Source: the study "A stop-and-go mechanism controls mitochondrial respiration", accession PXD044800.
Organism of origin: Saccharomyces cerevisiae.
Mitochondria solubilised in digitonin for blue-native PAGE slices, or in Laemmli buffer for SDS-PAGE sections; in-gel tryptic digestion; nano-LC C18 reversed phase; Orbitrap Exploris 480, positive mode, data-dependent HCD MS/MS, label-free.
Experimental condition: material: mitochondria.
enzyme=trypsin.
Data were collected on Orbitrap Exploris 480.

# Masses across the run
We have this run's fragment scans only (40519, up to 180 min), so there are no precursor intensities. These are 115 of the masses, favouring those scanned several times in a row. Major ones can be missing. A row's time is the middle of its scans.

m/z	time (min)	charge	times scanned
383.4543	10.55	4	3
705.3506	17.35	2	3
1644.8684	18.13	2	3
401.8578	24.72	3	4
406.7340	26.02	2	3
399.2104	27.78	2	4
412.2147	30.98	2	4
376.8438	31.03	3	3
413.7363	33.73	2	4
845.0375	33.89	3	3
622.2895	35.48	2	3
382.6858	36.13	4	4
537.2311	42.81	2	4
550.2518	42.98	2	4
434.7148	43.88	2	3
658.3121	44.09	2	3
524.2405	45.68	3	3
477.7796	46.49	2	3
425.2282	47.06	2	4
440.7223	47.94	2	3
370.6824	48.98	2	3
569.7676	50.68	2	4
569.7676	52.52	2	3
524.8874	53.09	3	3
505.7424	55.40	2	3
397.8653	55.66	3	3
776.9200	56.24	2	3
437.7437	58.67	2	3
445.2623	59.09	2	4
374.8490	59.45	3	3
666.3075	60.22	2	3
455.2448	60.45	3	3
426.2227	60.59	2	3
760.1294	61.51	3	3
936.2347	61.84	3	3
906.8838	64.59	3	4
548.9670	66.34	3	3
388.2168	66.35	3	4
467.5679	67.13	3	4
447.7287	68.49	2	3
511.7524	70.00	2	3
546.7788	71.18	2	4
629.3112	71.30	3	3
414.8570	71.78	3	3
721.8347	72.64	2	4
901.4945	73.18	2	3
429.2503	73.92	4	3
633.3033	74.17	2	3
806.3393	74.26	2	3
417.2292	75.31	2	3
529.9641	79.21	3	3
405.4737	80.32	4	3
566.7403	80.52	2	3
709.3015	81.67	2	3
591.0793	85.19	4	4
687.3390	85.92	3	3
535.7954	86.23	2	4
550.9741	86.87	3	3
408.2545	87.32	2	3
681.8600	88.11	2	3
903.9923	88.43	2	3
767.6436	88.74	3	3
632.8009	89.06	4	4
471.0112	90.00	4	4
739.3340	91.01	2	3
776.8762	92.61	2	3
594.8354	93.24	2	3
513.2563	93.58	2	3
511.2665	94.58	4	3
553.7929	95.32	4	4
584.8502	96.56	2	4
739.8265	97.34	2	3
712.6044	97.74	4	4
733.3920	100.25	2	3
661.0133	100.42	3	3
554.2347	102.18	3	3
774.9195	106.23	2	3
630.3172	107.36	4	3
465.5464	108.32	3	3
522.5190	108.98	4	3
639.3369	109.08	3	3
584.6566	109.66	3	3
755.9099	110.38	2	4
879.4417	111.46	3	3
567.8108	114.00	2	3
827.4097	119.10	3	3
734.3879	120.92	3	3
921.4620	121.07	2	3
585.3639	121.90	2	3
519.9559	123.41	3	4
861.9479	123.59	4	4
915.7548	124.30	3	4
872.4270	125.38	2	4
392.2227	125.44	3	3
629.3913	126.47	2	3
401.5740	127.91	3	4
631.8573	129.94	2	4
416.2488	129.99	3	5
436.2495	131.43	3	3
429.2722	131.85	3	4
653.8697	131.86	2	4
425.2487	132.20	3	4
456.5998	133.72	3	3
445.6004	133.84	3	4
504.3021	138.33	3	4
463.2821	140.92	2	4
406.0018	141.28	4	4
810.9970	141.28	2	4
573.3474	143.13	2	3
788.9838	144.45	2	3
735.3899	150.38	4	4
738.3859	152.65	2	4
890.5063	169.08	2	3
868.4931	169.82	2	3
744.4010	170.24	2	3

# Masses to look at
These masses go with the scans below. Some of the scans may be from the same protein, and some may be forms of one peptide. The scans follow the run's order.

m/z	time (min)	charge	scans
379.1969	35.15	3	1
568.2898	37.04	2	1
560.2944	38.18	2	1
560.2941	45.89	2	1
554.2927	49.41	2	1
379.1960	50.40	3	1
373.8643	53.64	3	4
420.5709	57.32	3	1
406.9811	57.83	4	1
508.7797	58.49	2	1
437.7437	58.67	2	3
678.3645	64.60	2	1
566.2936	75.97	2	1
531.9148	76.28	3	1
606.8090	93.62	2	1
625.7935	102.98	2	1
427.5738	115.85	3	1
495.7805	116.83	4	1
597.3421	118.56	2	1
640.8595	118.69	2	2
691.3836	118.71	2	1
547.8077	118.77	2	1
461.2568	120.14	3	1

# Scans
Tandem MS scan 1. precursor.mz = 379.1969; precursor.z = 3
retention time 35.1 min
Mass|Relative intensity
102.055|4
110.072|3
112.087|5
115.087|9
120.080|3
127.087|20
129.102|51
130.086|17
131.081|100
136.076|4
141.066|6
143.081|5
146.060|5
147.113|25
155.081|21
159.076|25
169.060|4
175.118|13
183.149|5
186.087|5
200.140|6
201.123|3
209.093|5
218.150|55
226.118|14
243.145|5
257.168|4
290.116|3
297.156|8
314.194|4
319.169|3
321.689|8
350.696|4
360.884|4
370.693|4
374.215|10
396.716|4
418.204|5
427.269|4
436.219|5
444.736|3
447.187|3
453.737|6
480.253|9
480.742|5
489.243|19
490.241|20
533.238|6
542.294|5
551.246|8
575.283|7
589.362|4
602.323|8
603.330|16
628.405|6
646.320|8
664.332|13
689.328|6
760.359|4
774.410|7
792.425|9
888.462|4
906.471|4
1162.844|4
Candidate sequences:
1. SAANKLDW(diox)AK (0.90)
Source protein: ATP synthase subunit d, mitochondrial (ATP7, P30902)
Ion assignments:
147.113: y1+
218.150: y2+
436.219: y3+
551.246: y4+
664.332: y5+
792.425: y6+
396.716: y6++
906.471: y7+
453.737: y7++
159.076: b2+
129.102: y1-H2O+
130.086: y1-NH3+
200.140: y2-H2O+
201.123: y2-NH3+
533.238: y4-H2O+
646.320: y5-H2O+
774.410: y6-H2O+
888.462: y7-H2O+
444.736: y7-H2O++
480.253: y8-H2O++
480.742: y8-NH3++
141.066: b2-H2O+
131.081: a2+
115.087: internal-AA-CO
143.081: internal-AA
186.087: internal-AN
243.145: internal-NK
290.116: internal-W(diox)A
427.269: internal-ANKL
447.187: internal-LDW(diox)
575.283: internal-KLDW(diox)

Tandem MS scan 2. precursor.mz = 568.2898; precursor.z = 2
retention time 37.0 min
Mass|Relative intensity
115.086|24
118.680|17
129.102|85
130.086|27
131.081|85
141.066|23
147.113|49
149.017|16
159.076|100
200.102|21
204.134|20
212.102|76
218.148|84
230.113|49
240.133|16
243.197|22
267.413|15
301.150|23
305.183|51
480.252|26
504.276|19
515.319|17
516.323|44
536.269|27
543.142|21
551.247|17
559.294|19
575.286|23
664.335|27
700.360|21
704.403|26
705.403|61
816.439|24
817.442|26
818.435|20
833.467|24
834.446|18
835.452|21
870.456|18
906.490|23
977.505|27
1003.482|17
The same neutral mass as scan 1, in a different charge state, but 2 min later. The peaks in common include scan 1's b2+, y1+, y2+, y4+ and y5+.
Candidate sequences:
1. SAANKLDW(diox)AK (0.90)
Source protein: ATP synthase subunit d, mitochondrial (ATP7, P30902)
Ion assignments:
147.113: y1+
218.148: y2+
551.247: y4+
664.335: y5+
977.505: y8+
159.076: b2+
230.113: b3+
700.360: b7+
129.102: y1-H2O+
130.086: y1-NH3+
480.252: y8-H2O++
141.066: b2-H2O+
212.102: b3-H2O+
131.081: a2+

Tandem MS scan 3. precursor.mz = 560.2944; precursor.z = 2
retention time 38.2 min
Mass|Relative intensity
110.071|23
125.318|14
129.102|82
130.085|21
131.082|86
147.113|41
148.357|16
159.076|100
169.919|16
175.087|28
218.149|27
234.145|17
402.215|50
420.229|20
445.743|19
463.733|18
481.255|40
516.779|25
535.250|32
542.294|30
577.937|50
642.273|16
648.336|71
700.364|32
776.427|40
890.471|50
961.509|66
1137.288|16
Relative to scan 2, this peptide measures about 15.99 Da lighter. Shared peaks include scan 2's b2+, b7+, y1+ and y2+. Moved by the same mass: scan 2's y4+ to 535.250, y5+ to 648.336, y8+ to 961.509.
Candidate sequences:
1. SAANKLDW(ox)AK (0.75)
2. something else (0.25)
Source protein: ATP synthase subunit d, mitochondrial (ATP7, P30902), if the peptide is right
Ion assignments:
147.113: y1+
218.149: y2+
420.229: y3+
535.250: y4+
648.336: y5+
776.427: y6+
890.471: y7+
445.743: y7++
961.509: y8+
481.255: y8++
516.779: y9++
159.076: b2+
700.364: b7+
129.102: y1-H2O+
130.085: y1-NH3+
402.215: y3-H2O+
131.082: a2+

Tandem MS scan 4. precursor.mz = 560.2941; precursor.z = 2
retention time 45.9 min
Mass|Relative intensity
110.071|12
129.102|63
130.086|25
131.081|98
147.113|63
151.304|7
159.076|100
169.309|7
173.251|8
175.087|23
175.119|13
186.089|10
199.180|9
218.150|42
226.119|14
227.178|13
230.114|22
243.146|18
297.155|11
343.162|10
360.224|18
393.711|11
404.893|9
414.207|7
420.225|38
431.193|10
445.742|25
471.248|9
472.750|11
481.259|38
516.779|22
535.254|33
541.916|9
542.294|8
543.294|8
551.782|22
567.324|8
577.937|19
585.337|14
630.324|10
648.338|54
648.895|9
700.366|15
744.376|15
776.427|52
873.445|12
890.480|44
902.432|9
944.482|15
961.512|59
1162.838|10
Relative to scan 2, this peptide measures about 15.99 Da lighter. The peaks in common include scan 2's b2+, b3+, b7+, y1+ and y2+. Moved by the same mass: that scan's y4+ to 535.254, y5+ to 648.338, y8+ to 961.512.
Candidate sequences:
1. SAANKLDW(ox)AK (0.90)
Source protein: ATP synthase subunit d, mitochondrial (ATP7, P30902)
Ion assignments:
147.113: y1+
218.150: y2+
420.225: y3+
535.254: y4+
648.338: y5+
776.427: y6+
890.480: y7+
445.742: y7++
961.512: y8+
481.259: y8++
516.779: y9++
159.076: b2+
230.114: b3+
585.337: b6+
700.366: b7+
902.432: b8+
129.102: y1-H2O+
130.086: y1-NH3+
630.324: y5-H2O+
873.445: y7-NH3+
944.482: y8-NH3+
472.750: y8-NH3++
567.324: b6-H2O+
131.081: a2+
551.782: precursor-NH3++
186.089: internal-AN
243.146: internal-NK
431.193: internal-LDW(ox)

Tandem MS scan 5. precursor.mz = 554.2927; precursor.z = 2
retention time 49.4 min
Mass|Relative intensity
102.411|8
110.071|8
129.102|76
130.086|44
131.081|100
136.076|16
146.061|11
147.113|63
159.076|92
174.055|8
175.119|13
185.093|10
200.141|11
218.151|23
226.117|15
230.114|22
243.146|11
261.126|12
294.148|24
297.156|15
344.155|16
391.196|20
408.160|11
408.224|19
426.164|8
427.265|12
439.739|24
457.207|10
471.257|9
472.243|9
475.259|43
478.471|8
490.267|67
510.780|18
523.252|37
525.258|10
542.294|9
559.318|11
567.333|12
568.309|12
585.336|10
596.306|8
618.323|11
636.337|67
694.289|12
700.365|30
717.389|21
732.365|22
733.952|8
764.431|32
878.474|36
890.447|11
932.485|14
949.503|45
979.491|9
Relative to scan 4, this peptide measures about 12.00 Da lighter. Recurring here: scan 4's b2+, b3+, b6+, b7+, y1+ and y2+. Moved by the same mass: scan 4's b8+ to 890.447, y3+ to 408.224, y4+ to 523.252, y5+ to 636.337, y6+ to 764.431.
Candidate sequences:
1. SAANKLDW(kyn)AK (0.90)
Source protein: ATP synthase subunit d, mitochondrial (ATP7, P30902)
Ion assignments:
147.113: y1+
218.151: y2+
408.224: y3+
523.252: y4+
636.337: y5+
764.431: y6+
878.474: y7+
439.739: y7++
949.503: y8+
475.259: y8++
510.780: y9++
159.076: b2+
230.114: b3+
344.155: b4+
585.336: b6+
700.365: b7+
890.447: b8+
129.102: y1-H2O+
130.086: y1-NH3+
200.141: y2-H2O+
391.196: y3-NH3+
618.323: y5-H2O+
932.485: y8-NH3+
567.333: b6-H2O+
568.309: b6-NH3+
131.081: a2+
243.146: internal-NK
427.265: internal-ANKL
471.257: internal-NKLD

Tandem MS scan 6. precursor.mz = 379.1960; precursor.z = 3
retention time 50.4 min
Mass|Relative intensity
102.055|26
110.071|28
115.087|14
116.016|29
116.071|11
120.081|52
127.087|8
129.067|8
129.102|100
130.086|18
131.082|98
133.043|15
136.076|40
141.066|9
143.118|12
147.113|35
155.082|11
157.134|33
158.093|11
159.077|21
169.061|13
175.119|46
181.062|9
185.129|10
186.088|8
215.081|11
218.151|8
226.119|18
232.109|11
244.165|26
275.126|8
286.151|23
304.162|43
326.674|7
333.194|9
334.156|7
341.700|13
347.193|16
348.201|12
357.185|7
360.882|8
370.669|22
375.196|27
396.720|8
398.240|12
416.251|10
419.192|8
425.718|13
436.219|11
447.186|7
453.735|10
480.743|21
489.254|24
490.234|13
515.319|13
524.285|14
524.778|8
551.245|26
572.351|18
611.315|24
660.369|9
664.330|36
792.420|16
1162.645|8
Same neutral mass as scan 2, at another charge, but 13 min later. Recurring here: scan 2's b2+, y1+, y2+, y4+ and y5+.
Candidate sequences:
1. SAANKLDW(diox)AK (0.90)
Source protein: ATP synthase subunit d, mitochondrial (ATP7, P30902)
Ion assignments:
147.113: y1+
218.151: y2+
436.219: y3+
551.245: y4+
664.330: y5+
792.420: y6+
396.720: y6++
453.735: y7++
489.254: y8++
524.778: y9++
159.077: b2+
129.102: y1-H2O+
130.086: y1-NH3+
419.192: y3-NH3+
480.743: y8-NH3++
141.066: b2-H2O+
131.082: a2+
447.186: internal-LDW(diox)

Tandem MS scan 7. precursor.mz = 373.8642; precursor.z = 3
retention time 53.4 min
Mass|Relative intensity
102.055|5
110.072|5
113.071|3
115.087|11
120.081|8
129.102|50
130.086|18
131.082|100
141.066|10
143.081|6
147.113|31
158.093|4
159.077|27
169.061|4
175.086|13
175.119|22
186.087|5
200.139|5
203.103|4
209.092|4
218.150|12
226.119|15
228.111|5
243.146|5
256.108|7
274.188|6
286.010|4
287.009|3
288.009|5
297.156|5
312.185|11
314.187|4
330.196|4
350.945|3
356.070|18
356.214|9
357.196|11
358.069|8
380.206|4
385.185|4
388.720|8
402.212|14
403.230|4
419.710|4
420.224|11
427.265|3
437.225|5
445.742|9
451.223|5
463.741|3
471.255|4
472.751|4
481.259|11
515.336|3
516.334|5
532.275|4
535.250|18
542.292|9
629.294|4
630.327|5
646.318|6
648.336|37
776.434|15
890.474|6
The same neutral mass as scan 4, in a different charge state, but 7 min later. Recurring here: that scan's y2+, y3+, y4+, y5+, y6+, y7+, y7++ and y8++.
Candidate sequences:
1. SAANKLDW(ox)AK (0.90)
Source protein: ATP synthase subunit d, mitochondrial (ATP7, P30902)
Ion assignments:
147.113: y1+
218.150: y2+
420.224: y3+
535.250: y4+
648.336: y5+
776.434: y6+
388.720: y6++
890.474: y7+
445.742: y7++
481.259: y8++
159.077: b2+
129.102: y1-H2O+
130.086: y1-NH3+
200.139: y2-H2O+
402.212: y3-H2O+
630.327: y5-H2O+
380.206: y6-NH3++
437.225: y7-NH3++
472.751: y8-NH3++
141.066: b2-H2O+
131.082: a2+
115.087: internal-AA-CO
143.081: internal-AA
158.093: internal-AN-CO
186.087: internal-AN
243.146: internal-NK
427.265: internal-ANKL
471.255: internal-NKLD

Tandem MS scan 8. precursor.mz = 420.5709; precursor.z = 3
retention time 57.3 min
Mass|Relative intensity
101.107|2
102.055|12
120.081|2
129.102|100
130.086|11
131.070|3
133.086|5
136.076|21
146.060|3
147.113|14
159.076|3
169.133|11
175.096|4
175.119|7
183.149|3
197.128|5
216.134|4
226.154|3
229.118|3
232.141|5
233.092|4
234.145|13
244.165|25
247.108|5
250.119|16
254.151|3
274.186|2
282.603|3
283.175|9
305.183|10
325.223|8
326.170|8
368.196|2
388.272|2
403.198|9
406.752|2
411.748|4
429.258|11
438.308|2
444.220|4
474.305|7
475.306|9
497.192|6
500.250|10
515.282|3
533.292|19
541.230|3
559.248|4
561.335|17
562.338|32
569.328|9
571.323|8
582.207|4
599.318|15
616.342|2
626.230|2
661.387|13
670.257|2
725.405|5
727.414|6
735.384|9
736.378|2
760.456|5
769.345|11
Candidate sequences:
1. (pyro)-QYKPVKIDASK (0.99)
Source protein: ATP synthase subunit d, mitochondrial (ATP7, P30902)
Ion assignments:
147.113: y1+
234.145: y2+
305.183: y3+
533.292: y5+
661.387: y6+
760.456: y7+
429.258: y8++
403.198: b3+
500.250: b4+
599.318: b5+
727.414: b6+
129.102: y1-H2O+
130.086: y1-NH3+
216.134: y2-H2O+
515.282: y5-H2O+
411.748: b7-H2O++
247.108: a2+
571.323: a5+
325.223: internal-KPV
438.308: internal-PVKI
101.107: immonium K
136.076: immonium Y

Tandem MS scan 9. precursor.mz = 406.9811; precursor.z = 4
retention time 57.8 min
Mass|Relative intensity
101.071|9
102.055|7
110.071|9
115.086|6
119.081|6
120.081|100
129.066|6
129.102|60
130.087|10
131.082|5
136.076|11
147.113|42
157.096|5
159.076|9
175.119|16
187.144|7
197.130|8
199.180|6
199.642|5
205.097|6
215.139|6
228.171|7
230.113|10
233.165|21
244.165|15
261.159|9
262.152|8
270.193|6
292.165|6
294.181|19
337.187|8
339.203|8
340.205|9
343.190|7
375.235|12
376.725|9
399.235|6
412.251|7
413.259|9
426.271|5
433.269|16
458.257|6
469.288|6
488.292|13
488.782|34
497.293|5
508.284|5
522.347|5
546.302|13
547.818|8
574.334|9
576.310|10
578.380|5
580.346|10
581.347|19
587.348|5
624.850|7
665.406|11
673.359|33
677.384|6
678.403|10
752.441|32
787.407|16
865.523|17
Candidate sequences:
1. ITGSTATQLSSFKKR (0.99)
Source protein: ATP synthase subunit d, mitochondrial (ATP7, P30902)
Ion assignments:
175.119: y1+
578.380: y4+
665.406: y5+
752.441: y6+
376.725: y6++
865.523: y7+
433.269: y7++
497.293: y8++
547.818: y9++
677.384: y12++
215.139: b2+
488.292: y8-H2O++
488.782: y8-NH3++
574.334: y10-H2O++
624.850: y11-H2O++
197.130: b2-H2O+
187.144: a2+
244.165: a3+
101.071: immonium Q
120.081: immonium F
Another precursor seems to contribute: FGVKNPSNLSR [z=3] - b2+ 205.097, y2+ 262.152, y3+ 375.235, b5+ 546.302, y5+ 576.310, y6+ 673.359, y7+ 787.407

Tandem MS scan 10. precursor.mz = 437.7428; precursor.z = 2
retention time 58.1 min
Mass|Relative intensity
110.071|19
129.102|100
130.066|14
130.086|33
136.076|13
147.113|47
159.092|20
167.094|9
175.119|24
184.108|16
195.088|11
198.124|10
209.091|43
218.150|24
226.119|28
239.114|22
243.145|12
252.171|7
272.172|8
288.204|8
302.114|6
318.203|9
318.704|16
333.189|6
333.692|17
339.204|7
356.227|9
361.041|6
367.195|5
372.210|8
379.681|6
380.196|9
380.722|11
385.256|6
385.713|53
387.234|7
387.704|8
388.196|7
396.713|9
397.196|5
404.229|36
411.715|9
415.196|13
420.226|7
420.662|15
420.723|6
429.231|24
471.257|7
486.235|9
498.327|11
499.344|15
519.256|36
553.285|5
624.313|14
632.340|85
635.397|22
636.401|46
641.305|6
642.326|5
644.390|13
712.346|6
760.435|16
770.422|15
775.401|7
Candidate sequences:
1. NKLDWAK (0.99)
Source protein: ATP synthase subunit d, mitochondrial (ATP7, P30902)
Ion assignments:
147.113: y1+
218.150: y2+
404.229: y3+
519.256: y4+
632.340: y5+
760.435: y6+
380.722: y6++
243.145: b2+
356.227: b3+
471.257: b4+
129.102: y1-H2O+
130.086: y1-NH3+
372.210: y6-NH3++
226.119: b2-NH3+
339.204: b3-NH3+
429.231: precursor-NH3++
415.196: internal-LDW
486.235: internal-LDWA
159.092: immonium W

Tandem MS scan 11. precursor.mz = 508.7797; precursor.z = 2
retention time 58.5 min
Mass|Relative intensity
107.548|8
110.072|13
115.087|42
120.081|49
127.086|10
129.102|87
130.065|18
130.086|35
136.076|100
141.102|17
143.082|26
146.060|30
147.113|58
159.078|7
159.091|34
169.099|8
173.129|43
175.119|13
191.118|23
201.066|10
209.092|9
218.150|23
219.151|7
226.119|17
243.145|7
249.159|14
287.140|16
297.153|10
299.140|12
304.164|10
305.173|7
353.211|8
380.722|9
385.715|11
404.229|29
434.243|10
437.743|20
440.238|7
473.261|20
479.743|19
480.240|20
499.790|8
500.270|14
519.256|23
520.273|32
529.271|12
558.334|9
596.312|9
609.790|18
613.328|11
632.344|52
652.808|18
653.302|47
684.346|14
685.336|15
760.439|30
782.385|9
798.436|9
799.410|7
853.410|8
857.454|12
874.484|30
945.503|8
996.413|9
Relative to scan 10, this peptide measures about 142.07 Da heavier. The peaks in common include scan 10's y1+, y2+, y3+, y4+, y5+, y6+ and y6++. Moved by the same mass: scan 10's b4+ to 613.328 (b6+ here).
Candidate sequences:
1. AANKLDWAK (0.99)
Source protein: ATP synthase subunit d, mitochondrial (ATP7, P30902)
Ion assignments:
147.113: y1+
218.150: y2+
404.229: y3+
519.256: y4+
632.344: y5+
760.439: y6+
380.722: y6++
874.484: y7+
437.743: y7++
473.261: y8++
143.082: b2+
613.328: b6+
799.410: b7+
129.102: y1-H2O+
130.086: y1-NH3+
857.454: y7-NH3+
782.385: b7-NH3+
115.087: a2+
500.270: precursor-NH3++
159.091: immonium W

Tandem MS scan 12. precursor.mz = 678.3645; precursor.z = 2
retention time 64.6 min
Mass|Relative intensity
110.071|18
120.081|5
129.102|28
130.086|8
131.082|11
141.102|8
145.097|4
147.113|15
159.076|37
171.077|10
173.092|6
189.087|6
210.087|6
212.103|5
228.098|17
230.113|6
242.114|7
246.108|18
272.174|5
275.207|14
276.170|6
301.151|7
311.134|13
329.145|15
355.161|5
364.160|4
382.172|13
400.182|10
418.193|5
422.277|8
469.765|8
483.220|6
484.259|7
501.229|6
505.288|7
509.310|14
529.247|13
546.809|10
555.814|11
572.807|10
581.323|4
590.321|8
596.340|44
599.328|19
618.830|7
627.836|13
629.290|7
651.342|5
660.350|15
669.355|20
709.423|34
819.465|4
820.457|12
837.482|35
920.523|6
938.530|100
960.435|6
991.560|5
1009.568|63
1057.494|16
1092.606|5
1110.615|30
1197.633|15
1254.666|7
Candidate sequences:
1. TGSTATQLSSFKK (0.99)
Source protein: ATP synthase subunit d, mitochondrial (ATP7, P30902)
Ion assignments:
147.113: y1+
275.207: y2+
422.277: y3+
509.310: y4+
596.340: y5+
709.423: y6+
837.482: y7+
938.530: y8+
469.765: y8++
1009.568: y9+
505.288: y9++
1110.615: y10+
555.814: y10++
599.328: y11++
1254.666: y12+
627.836: y12++
159.076: b2+
246.108: b3+
418.193: b5+
129.102: y1-H2O+
130.086: y1-NH3+
819.465: y7-H2O+
820.457: y7-NH3+
920.523: y8-H2O+
991.560: y9-H2O+
1092.606: y10-H2O+
546.809: y10-H2O++
590.321: y11-H2O++
618.830: y12-H2O++
228.098: b3-H2O+
329.145: b4-H2O+
400.182: b5-H2O+
501.229: b6-H2O+
629.290: b7-H2O+
131.082: a2+
669.355: precursor-H2O++
145.097: internal-TA-CO
171.077: internal-ST-H2O
173.092: internal-TA
189.087: internal-ST
212.103: internal-TQ-H2O
230.113: internal-TQ
276.170: internal-FK
301.151: internal-ATQ
120.081: immonium F

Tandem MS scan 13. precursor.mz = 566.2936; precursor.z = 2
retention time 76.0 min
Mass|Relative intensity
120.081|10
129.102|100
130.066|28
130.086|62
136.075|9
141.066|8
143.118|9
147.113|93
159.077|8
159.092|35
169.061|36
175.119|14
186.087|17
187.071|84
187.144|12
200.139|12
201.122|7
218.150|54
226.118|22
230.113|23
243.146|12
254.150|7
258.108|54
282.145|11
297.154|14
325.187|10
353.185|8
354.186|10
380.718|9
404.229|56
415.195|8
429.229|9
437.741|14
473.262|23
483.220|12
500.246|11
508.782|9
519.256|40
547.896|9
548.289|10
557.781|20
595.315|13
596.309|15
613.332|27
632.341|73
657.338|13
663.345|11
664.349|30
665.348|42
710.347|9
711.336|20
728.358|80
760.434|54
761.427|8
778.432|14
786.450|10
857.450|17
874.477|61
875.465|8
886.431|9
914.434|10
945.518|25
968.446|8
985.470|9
Compared with scan 4, the neutral mass is about 12.00 Da heavier. Shared peaks include that scan's y1+ and y2+. Shifted by that mass: scan 4's b8+ to 914.434.
Candidate sequences:
1. (fo)-SAANKLDWAK (0.85)
2. something else (0.15)
Source protein: ATP synthase subunit d, mitochondrial (ATP7, P30902)
Ion assignments:
147.113: y1+
218.150: y2+
404.229: y3+
519.256: y4+
632.341: y5+
760.434: y6+
380.718: y6++
874.477: y7+
437.741: y7++
945.518: y8+
473.262: y8++
508.782: y9++
187.071: b2+
258.108: b3+
500.246: b5+
613.332: b6+
728.358: b7+
914.434: b8+
985.470: b9+
129.102: y1-H2O+
130.086: y1-NH3+
200.139: y2-H2O+
201.122: y2-NH3+
857.450: y7-NH3+
429.229: y7-NH3++
169.061: b2-H2O+
483.220: b5-NH3+
595.315: b6-H2O+
596.309: b6-NH3+
710.347: b7-H2O+
711.336: b7-NH3+
968.446: b9-NH3+
159.077: a2+
230.113: a3+
557.781: precursor-NH3++
186.087: internal-AN
243.146: internal-NK
415.195: internal-LDW
159.092: immonium W

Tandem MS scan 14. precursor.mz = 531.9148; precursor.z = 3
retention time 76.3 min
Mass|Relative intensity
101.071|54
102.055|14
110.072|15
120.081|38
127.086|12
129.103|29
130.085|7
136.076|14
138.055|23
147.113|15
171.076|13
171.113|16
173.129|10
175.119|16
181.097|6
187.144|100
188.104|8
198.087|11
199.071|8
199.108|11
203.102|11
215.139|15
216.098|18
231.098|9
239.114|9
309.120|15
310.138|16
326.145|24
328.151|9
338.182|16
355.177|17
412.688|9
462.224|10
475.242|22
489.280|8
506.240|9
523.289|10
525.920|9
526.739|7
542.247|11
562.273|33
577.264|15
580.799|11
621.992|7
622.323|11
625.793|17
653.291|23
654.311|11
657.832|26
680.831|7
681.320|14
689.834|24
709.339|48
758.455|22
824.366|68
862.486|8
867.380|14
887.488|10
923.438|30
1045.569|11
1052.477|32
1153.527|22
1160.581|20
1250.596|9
Candidate sequences:
1. QSQPTEVDFSHYR (0.99)
Source protein: ATP synthase subunit d, mitochondrial (ATP7, P30902)
Ion assignments:
175.119: y1+
338.182: y2+
475.242: y3+
562.273: y4+
709.339: y5+
355.177: y5++
824.366: y6+
412.688: y6++
923.438: y7+
462.224: y7++
1052.477: y8+
526.739: y8++
1153.527: y9+
577.264: y9++
1250.596: y10+
625.793: y10++
689.834: y11++
216.098: b2+
542.247: b5+
681.320: y11-NH3++
198.087: b2-H2O+
199.071: b2-NH3+
326.145: b3-H2O+
653.291: b6-H2O+
867.380: b8-H2O+
101.071: a1+
188.104: a2+
525.920: precursor-H2O+++
171.113: internal-PT-CO
181.097: internal-PT-H2O
199.108: internal-PT
203.102: internal-TE-CO
231.098: internal-TE
310.138: internal-PTE-H2O
328.151: internal-PTE
102.055: immonium E
110.072: immonium H
120.081: immonium F
136.076: immonium Y

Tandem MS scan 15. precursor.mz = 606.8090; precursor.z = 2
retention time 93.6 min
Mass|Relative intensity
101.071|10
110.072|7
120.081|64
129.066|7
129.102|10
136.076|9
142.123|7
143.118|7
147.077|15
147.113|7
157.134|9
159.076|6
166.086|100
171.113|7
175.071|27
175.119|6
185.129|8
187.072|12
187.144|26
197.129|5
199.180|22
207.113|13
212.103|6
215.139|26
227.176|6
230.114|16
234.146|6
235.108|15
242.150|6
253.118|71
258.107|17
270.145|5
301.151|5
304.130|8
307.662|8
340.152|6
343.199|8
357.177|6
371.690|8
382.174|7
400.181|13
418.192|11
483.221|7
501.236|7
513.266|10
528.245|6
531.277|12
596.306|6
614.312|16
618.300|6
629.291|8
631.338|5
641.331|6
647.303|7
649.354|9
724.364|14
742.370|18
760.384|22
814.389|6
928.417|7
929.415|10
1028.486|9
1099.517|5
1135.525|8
Against scan 9, the neutral mass is about 412.29 Da lighter. Shared peaks include scan 9's b2+. Shifted by that mass: scan 9's y4+ to 166.086 (y1+ here), y5+ to 253.118 (y2+ here), y6+ to 340.152 (y3+ here).
Candidate sequences:
1. ITGSTATQLSSF (0.99)
Source protein: ATP synthase subunit d, mitochondrial (ATP7, P30902)
Ion assignments:
166.086: y1+
253.118: y2+
340.152: y3+
1099.517: y11+
215.139: b2+
531.277: b6+
760.384: b8+
235.108: y2-H2O+
197.129: b2-H2O+
513.266: b6-H2O+
614.312: b7-H2O+
742.370: b8-H2O+
187.144: a2+
147.077: internal-SS-CO
159.076: internal-TG
175.071: internal-SS
212.103: internal-TQ-H2O
230.114: internal-TQ
242.150: internal-QL
301.151: internal-ATQ
343.199: internal-TQL
101.071: immonium Q
120.081: immonium F

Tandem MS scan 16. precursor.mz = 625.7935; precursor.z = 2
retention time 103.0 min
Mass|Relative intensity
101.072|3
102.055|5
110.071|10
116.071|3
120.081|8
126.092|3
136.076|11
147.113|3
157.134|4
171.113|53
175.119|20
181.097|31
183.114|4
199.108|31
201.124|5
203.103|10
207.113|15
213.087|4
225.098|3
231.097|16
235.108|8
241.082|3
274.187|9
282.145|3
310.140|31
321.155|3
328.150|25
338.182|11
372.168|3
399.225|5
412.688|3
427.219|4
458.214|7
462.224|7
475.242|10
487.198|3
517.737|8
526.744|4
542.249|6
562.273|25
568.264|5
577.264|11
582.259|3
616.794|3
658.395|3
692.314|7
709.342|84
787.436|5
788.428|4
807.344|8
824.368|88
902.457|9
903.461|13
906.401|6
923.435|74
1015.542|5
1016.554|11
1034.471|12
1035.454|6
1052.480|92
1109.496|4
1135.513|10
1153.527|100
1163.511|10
Compared with scan 14, the neutral mass is about 343.15 Da lighter. The peaks in common include that scan's y6+, y6++, y7+, y7++, y8+, y8++, y9+ and y9++.
Candidate sequences:
1. PTEVDFSHYR (0.99)
Source protein: ATP synthase subunit d, mitochondrial (ATP7, P30902)
Ion assignments:
175.119: y1+
338.182: y2+
475.242: y3+
562.273: y4+
709.342: y5+
824.368: y6+
412.688: y6++
923.435: y7+
462.224: y7++
1052.480: y8+
526.744: y8++
1153.527: y9+
577.264: y9++
199.108: b2+
328.150: b3+
427.219: b4+
542.249: b5+
321.155: y2-NH3+
458.214: y3-NH3+
692.314: y5-NH3+
807.344: y6-NH3+
1034.471: y8-H2O+
1035.454: y8-NH3+
517.737: y8-H2O++
1135.513: y9-H2O+
568.264: y9-H2O++
181.097: b2-H2O+
310.140: b3-H2O+
171.113: a2+
399.225: a4+
616.794: precursor-H2O++
203.103: internal-TE-CO
207.113: internal-FS-CO
213.087: internal-TE-H2O
225.098: internal-SH
231.097: internal-TE
235.108: internal-FS
372.168: internal-FSH
102.055: immonium E
110.071: immonium H
120.081: immonium F
136.076: immonium Y

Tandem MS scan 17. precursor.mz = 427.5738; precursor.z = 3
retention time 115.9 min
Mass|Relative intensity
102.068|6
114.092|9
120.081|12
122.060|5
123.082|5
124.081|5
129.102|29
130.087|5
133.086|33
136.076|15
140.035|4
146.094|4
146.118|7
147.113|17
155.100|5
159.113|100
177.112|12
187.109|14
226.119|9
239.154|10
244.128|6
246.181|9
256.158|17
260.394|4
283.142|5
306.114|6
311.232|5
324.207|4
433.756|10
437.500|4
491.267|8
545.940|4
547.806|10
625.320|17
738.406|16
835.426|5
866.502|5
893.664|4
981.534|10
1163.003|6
Candidate sequences:
1. SVIDKIESYVK (0.99)
Source protein: ATP synthase subunit d, mitochondrial (ATP7, P30902)
Ion assignments:
147.113: y1+
246.181: y2+
625.320: y5+
738.406: y6+
866.502: y7+
433.756: y7++
981.534: y8+
491.267: y8++
547.806: y9++
187.109: b2+
129.102: y1-H2O+
130.087: y1-NH3+
159.113: a2+
244.128: internal-DK
136.076: immonium Y

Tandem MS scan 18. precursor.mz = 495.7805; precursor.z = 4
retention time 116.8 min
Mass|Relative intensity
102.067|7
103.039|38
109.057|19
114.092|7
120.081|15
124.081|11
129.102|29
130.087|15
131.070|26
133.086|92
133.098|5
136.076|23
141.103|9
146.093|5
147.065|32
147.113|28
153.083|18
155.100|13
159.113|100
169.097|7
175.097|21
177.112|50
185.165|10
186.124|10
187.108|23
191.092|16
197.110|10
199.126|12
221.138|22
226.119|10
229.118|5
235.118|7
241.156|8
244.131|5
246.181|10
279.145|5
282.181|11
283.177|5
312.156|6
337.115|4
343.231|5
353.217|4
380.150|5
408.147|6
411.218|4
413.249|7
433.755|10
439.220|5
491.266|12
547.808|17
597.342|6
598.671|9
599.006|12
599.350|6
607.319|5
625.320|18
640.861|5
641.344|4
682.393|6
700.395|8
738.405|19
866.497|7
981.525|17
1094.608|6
Against scan 17, the neutral mass is about 699.39 Da heavier. Recurring here: that scan's y2+, y5+, y6+, y7+, y7++, y8+, y8++ and y9++.
Candidate sequences:
1. SVLK(cam)NTSVIDKIESYVK (0.65)
2. (cam)-SVLKNTSVIDKIESYVK (0.05)
3. something else (0.30)
Too few site-determining ions to place the modification firmly.
Source protein: ATP synthase subunit d, mitochondrial (ATP7, P30902), if the peptide is right
Ion assignments, taking the likeliest candidate:
147.113: y1+
246.181: y2+
625.320: y5+
738.405: y6+
866.497: y7+
433.755: y7++
981.525: y8+
491.266: y8++
1094.608: y9+
547.808: y9++
597.342: y10++
640.861: y11++
598.671: y15+++
187.108: b2+
599.350: b5+
700.395: b6+
129.102: y1-H2O+
130.087: y1-NH3+
169.097: b2-H2O+
282.181: b3-H2O+
682.393: b6-H2O+
159.113: a2+
413.249: internal-LK(cam)N
136.076: immonium Y
599.006: y15+++ M+1

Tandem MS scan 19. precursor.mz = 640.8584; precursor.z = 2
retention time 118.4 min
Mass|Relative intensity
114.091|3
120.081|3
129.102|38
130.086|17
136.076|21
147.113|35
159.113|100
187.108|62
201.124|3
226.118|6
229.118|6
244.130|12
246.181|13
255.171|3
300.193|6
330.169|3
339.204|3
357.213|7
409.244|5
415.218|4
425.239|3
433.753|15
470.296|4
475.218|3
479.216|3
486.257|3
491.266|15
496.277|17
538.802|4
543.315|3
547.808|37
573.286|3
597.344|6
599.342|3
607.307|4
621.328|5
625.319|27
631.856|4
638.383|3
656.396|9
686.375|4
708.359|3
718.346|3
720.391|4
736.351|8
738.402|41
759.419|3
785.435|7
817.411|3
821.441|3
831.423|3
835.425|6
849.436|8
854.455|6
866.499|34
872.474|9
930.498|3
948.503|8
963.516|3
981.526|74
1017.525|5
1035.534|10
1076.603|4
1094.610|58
The same neutral mass as scan 17, in a different charge state, but 3 min later. The peaks in common include that scan's y2+, y5+, y6+, y7+, y7++, y8+, y8++ and y9++.
Candidate sequences:
1. SVIDKIESYVK (0.99)
Source protein: ATP synthase subunit d, mitochondrial (ATP7, P30902)
Ion assignments:
147.113: y1+
246.181: y2+
409.244: y3+
496.277: y4+
625.319: y5+
738.402: y6+
866.499: y7+
433.753: y7++
981.526: y8+
491.266: y8++
1094.610: y9+
547.808: y9++
597.344: y10++
187.108: b2+
300.193: b3+
415.218: b4+
543.315: b5+
656.396: b6+
785.435: b7+
872.474: b8+
1035.534: b9+
129.102: y1-H2O+
130.086: y1-NH3+
607.307: y5-H2O+
720.391: y6-H2O+
425.239: y7-NH3++
963.516: y8-H2O+
1076.603: y9-H2O+
538.802: y9-H2O++
638.383: b6-H2O+
854.455: b8-H2O+
1017.525: b9-H2O+
159.113: a2+
631.856: precursor-H2O++
201.124: internal-ID-CO
229.118: internal-ID
244.130: internal-DK
357.213: internal-IDK
470.296: internal-IDKI
479.216: internal-ESYV
486.257: internal-DKIE
136.076: immonium Y

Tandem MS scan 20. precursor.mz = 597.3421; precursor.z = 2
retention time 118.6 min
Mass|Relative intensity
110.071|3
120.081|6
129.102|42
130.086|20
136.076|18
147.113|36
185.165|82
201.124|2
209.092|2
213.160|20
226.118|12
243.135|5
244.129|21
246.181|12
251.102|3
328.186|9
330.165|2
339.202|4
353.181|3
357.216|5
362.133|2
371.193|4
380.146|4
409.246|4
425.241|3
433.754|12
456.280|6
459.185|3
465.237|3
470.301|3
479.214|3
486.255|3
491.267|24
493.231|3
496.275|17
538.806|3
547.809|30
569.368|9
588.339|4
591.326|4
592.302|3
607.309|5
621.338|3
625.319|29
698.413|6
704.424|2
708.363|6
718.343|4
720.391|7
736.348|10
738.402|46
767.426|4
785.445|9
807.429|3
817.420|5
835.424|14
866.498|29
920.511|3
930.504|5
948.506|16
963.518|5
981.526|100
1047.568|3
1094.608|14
Against scan 17, this peptide measures about 87.03 Da lighter. Shared peaks include scan 17's y2+, y5+, y6+, y7+, y7++, y8+, y8++ and y9++.
Candidate sequences:
1. VIDKIESYVK (0.99)
Source protein: ATP synthase subunit d, mitochondrial (ATP7, P30902)
Ion assignments:
147.113: y1+
246.181: y2+
409.246: y3+
496.275: y4+
625.319: y5+
738.402: y6+
866.498: y7+
433.754: y7++
981.526: y8+
491.267: y8++
1094.608: y9+
547.809: y9++
213.160: b2+
328.186: b3+
456.280: b4+
569.368: b5+
698.413: b6+
785.445: b7+
948.506: b8+
1047.568: b9+
129.102: y1-H2O+
130.086: y1-NH3+
607.309: y5-H2O+
720.391: y6-H2O+
425.241: y7-NH3++
963.518: y8-H2O+
538.806: y9-H2O++
767.426: b7-H2O+
930.504: b8-H2O+
185.165: a2+
920.511: a8+
588.339: precursor-H2O++
243.135: internal-IE
244.129: internal-DK
251.102: internal-SY
330.165: internal-IES
357.216: internal-IDK
362.133: internal-ESY-H2O
380.146: internal-ESY
470.301: internal-IDKI
479.214: internal-ESYV
486.255: internal-DKIE
493.231: internal-IESY
136.076: immonium Y

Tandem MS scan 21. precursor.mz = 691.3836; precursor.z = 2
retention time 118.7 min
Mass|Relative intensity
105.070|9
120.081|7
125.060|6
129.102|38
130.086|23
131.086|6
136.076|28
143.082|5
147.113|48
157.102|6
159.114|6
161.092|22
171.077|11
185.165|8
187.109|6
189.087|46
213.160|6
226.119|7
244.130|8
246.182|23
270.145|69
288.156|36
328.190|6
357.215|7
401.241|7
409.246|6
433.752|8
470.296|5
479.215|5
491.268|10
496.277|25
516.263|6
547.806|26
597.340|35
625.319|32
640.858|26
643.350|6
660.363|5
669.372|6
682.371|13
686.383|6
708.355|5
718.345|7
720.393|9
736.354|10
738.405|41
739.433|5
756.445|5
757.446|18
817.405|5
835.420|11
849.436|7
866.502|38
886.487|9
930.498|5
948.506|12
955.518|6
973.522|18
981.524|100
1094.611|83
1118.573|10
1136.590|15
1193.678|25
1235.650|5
Relative to scan 19, this peptide measures about 101.05 Da heavier. The peaks in common include that scan's y6+, y7+, y7++, y8+, y8++, y9+, y9++ and y10++. Moved by the same mass: that scan's b2+ to 288.156 (b3+ here), b3+ to 401.241 (b4+ here), b4+ to 516.263 (b5+ here), b6+ to 757.446 (b7+ here), b7+ to 886.487 (b8+ here).
Candidate sequences:
1. TSVIDKIESYVK (0.99)
Source protein: ATP synthase subunit d, mitochondrial (ATP7, P30902)
Ion assignments:
147.113: y1+
246.182: y2+
409.246: y3+
496.277: y4+
625.319: y5+
738.405: y6+
866.502: y7+
433.752: y7++
981.524: y8+
491.268: y8++
1094.611: y9+
547.806: y9++
1193.678: y10+
597.340: y10++
640.858: y11++
189.087: b2+
288.156: b3+
401.241: b4+
516.263: b5+
757.446: b7+
886.487: b8+
973.522: b9+
1136.590: b10+
1235.650: b11+
129.102: y1-H2O+
130.086: y1-NH3+
720.393: y6-H2O+
171.077: b2-H2O+
270.145: b3-H2O+
739.433: b7-H2O+
955.518: b9-H2O+
1118.573: b10-H2O+
161.092: a2+
682.371: precursor-H2O++
159.114: internal-SV-CO
185.165: internal-VI-CO
187.109: internal-SV
213.160: internal-VI
244.130: internal-DK
328.190: internal-VID
357.215: internal-IDK
470.296: internal-IDKI
479.215: internal-ESYV
136.076: immonium Y

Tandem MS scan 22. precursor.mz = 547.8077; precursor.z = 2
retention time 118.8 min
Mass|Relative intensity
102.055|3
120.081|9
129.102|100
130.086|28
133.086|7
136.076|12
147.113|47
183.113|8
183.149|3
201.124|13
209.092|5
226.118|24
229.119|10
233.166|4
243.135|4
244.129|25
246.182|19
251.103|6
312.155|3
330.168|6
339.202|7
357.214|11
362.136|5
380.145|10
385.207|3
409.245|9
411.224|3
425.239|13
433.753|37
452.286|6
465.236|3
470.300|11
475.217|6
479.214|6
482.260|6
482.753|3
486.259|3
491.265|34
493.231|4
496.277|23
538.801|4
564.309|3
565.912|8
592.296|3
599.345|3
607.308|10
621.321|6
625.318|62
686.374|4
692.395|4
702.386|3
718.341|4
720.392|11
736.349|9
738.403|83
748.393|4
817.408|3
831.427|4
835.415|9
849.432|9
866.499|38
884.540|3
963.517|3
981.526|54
Against scan 20, the neutral mass is about 99.07 Da lighter. Recurring here: that scan's y3+, y4+, y5+, y6+, y7+, y7++, y8+ and y8++. Moved by the same mass: that scan's b3+ to 229.119 (b2+ here), b4+ to 357.214 (b3+ here), b5+ to 470.300 (b4+ here), b6+ to 599.345 (b5+ here), b7+ to 686.374 (b6+ here).
Candidate sequences:
1. IDKIESYVK (0.99)
Source protein: ATP synthase subunit d, mitochondrial (ATP7, P30902)
Ion assignments:
147.113: y1+
246.182: y2+
409.245: y3+
496.277: y4+
625.318: y5+
738.403: y6+
866.499: y7+
433.753: y7++
981.526: y8+
491.265: y8++
229.119: b2+
357.214: b3+
470.300: b4+
599.345: b5+
686.374: b6+
849.432: b7+
129.102: y1-H2O+
130.086: y1-NH3+
607.308: y5-H2O+
720.392: y6-H2O+
425.239: y7-NH3++
963.517: y8-H2O+
482.260: y8-H2O++
482.753: y8-NH3++
339.202: b3-H2O+
452.286: b4-H2O+
831.427: b7-H2O+
201.124: a2+
538.801: precursor-H2O++
243.135: internal-IE
244.129: internal-DK
251.103: internal-SY
312.155: internal-IES-H2O
330.168: internal-IES
362.136: internal-ESY-H2O
380.145: internal-ESY
479.214: internal-ESYV
486.259: internal-DKIE
493.231: internal-IESY
102.055: immonium E
136.076: immonium Y

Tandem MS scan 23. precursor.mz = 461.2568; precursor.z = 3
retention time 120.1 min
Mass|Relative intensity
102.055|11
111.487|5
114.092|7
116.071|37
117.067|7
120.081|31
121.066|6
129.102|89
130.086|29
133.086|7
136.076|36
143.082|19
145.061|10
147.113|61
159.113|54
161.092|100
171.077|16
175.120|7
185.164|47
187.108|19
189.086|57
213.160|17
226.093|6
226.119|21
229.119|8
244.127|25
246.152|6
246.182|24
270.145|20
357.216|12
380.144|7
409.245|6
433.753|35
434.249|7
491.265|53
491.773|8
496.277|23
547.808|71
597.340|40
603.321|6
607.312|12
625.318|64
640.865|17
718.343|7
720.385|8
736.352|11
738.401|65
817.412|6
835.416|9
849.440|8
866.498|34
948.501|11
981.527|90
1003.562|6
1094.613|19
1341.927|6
Same neutral mass as scan 21, at another charge. Recurring here: that scan's y7+, y7++, y8+, y8++, y9+, y9++, y10++ and y11++.
Candidate sequences:
1. TSVIDKIESYVK (0.99)
Source protein: ATP synthase subunit d, mitochondrial (ATP7, P30902)
Ion assignments:
147.113: y1+
246.182: y2+
409.245: y3+
496.277: y4+
625.318: y5+
738.401: y6+
866.498: y7+
433.753: y7++
981.527: y8+
491.265: y8++
1094.613: y9+
547.808: y9++
597.340: y10++
640.865: y11++
189.086: b2+
129.102: y1-H2O+
130.086: y1-NH3+
607.312: y5-H2O+
720.385: y6-H2O+
171.077: b2-H2O+
270.145: b3-H2O+
161.092: a2+
159.113: internal-SV-CO
185.164: internal-VI-CO
187.108: internal-SV
213.160: internal-VI
229.119: internal-ID
244.127: internal-DK
357.216: internal-IDK
380.144: internal-ESY
102.055: immonium E
136.076: immonium Y

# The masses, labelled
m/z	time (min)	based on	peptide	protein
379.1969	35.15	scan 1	SAANKLDW(diox)AK	ATP7
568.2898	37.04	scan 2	SAANKLDW(diox)AK	ATP7
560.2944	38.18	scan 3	SAANKLDW(ox)AK (uncertain)	ATP7, if the peptide is right
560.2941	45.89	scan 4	SAANKLDW(ox)AK	ATP7
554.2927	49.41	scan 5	SAANKLDW(kyn)AK	ATP7
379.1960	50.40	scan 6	SAANKLDW(diox)AK	ATP7
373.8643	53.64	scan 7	SAANKLDW(ox)AK	ATP7
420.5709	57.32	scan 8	(pyro)-QYKPVKIDASK	ATP7
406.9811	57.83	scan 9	ITGSTATQLSSFKKR	ATP7
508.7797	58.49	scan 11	AANKLDWAK	ATP7
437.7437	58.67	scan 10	NKLDWAK	ATP7
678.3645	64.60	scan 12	TGSTATQLSSFKK	ATP7
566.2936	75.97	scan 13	(fo)-SAANKLDWAK	ATP7
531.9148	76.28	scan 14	QSQPTEVDFSHYR	ATP7
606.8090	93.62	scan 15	ITGSTATQLSSF	ATP7
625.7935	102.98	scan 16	PTEVDFSHYR	ATP7
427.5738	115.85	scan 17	SVIDKIESYVK	ATP7
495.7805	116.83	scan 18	SVLK(cam)NTSVIDKIESYVK (uncertain)	ATP7, if the peptide is right
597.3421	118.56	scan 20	VIDKIESYVK	ATP7
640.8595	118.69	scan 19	SVIDKIESYVK	ATP7
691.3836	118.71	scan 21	TSVIDKIESYVK	ATP7
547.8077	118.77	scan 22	IDKIESYVK	ATP7
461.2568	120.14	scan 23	TSVIDKIESYVK	ATP7

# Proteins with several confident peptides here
- Scans 1, 2, 4, 5, 6, 7, 8, 9, 10, 11, 12, 13, 14, 15, 16, 17, 19, 20, 21, 22 and 23: 13 peptides of ATP synthase subunit d, mitochondrial (ATP7, P30902). These scans cover residues 6-15, 22-36, 48-60 and 66-88 of its 174 residues. Scans 3 and 18 may belong here too.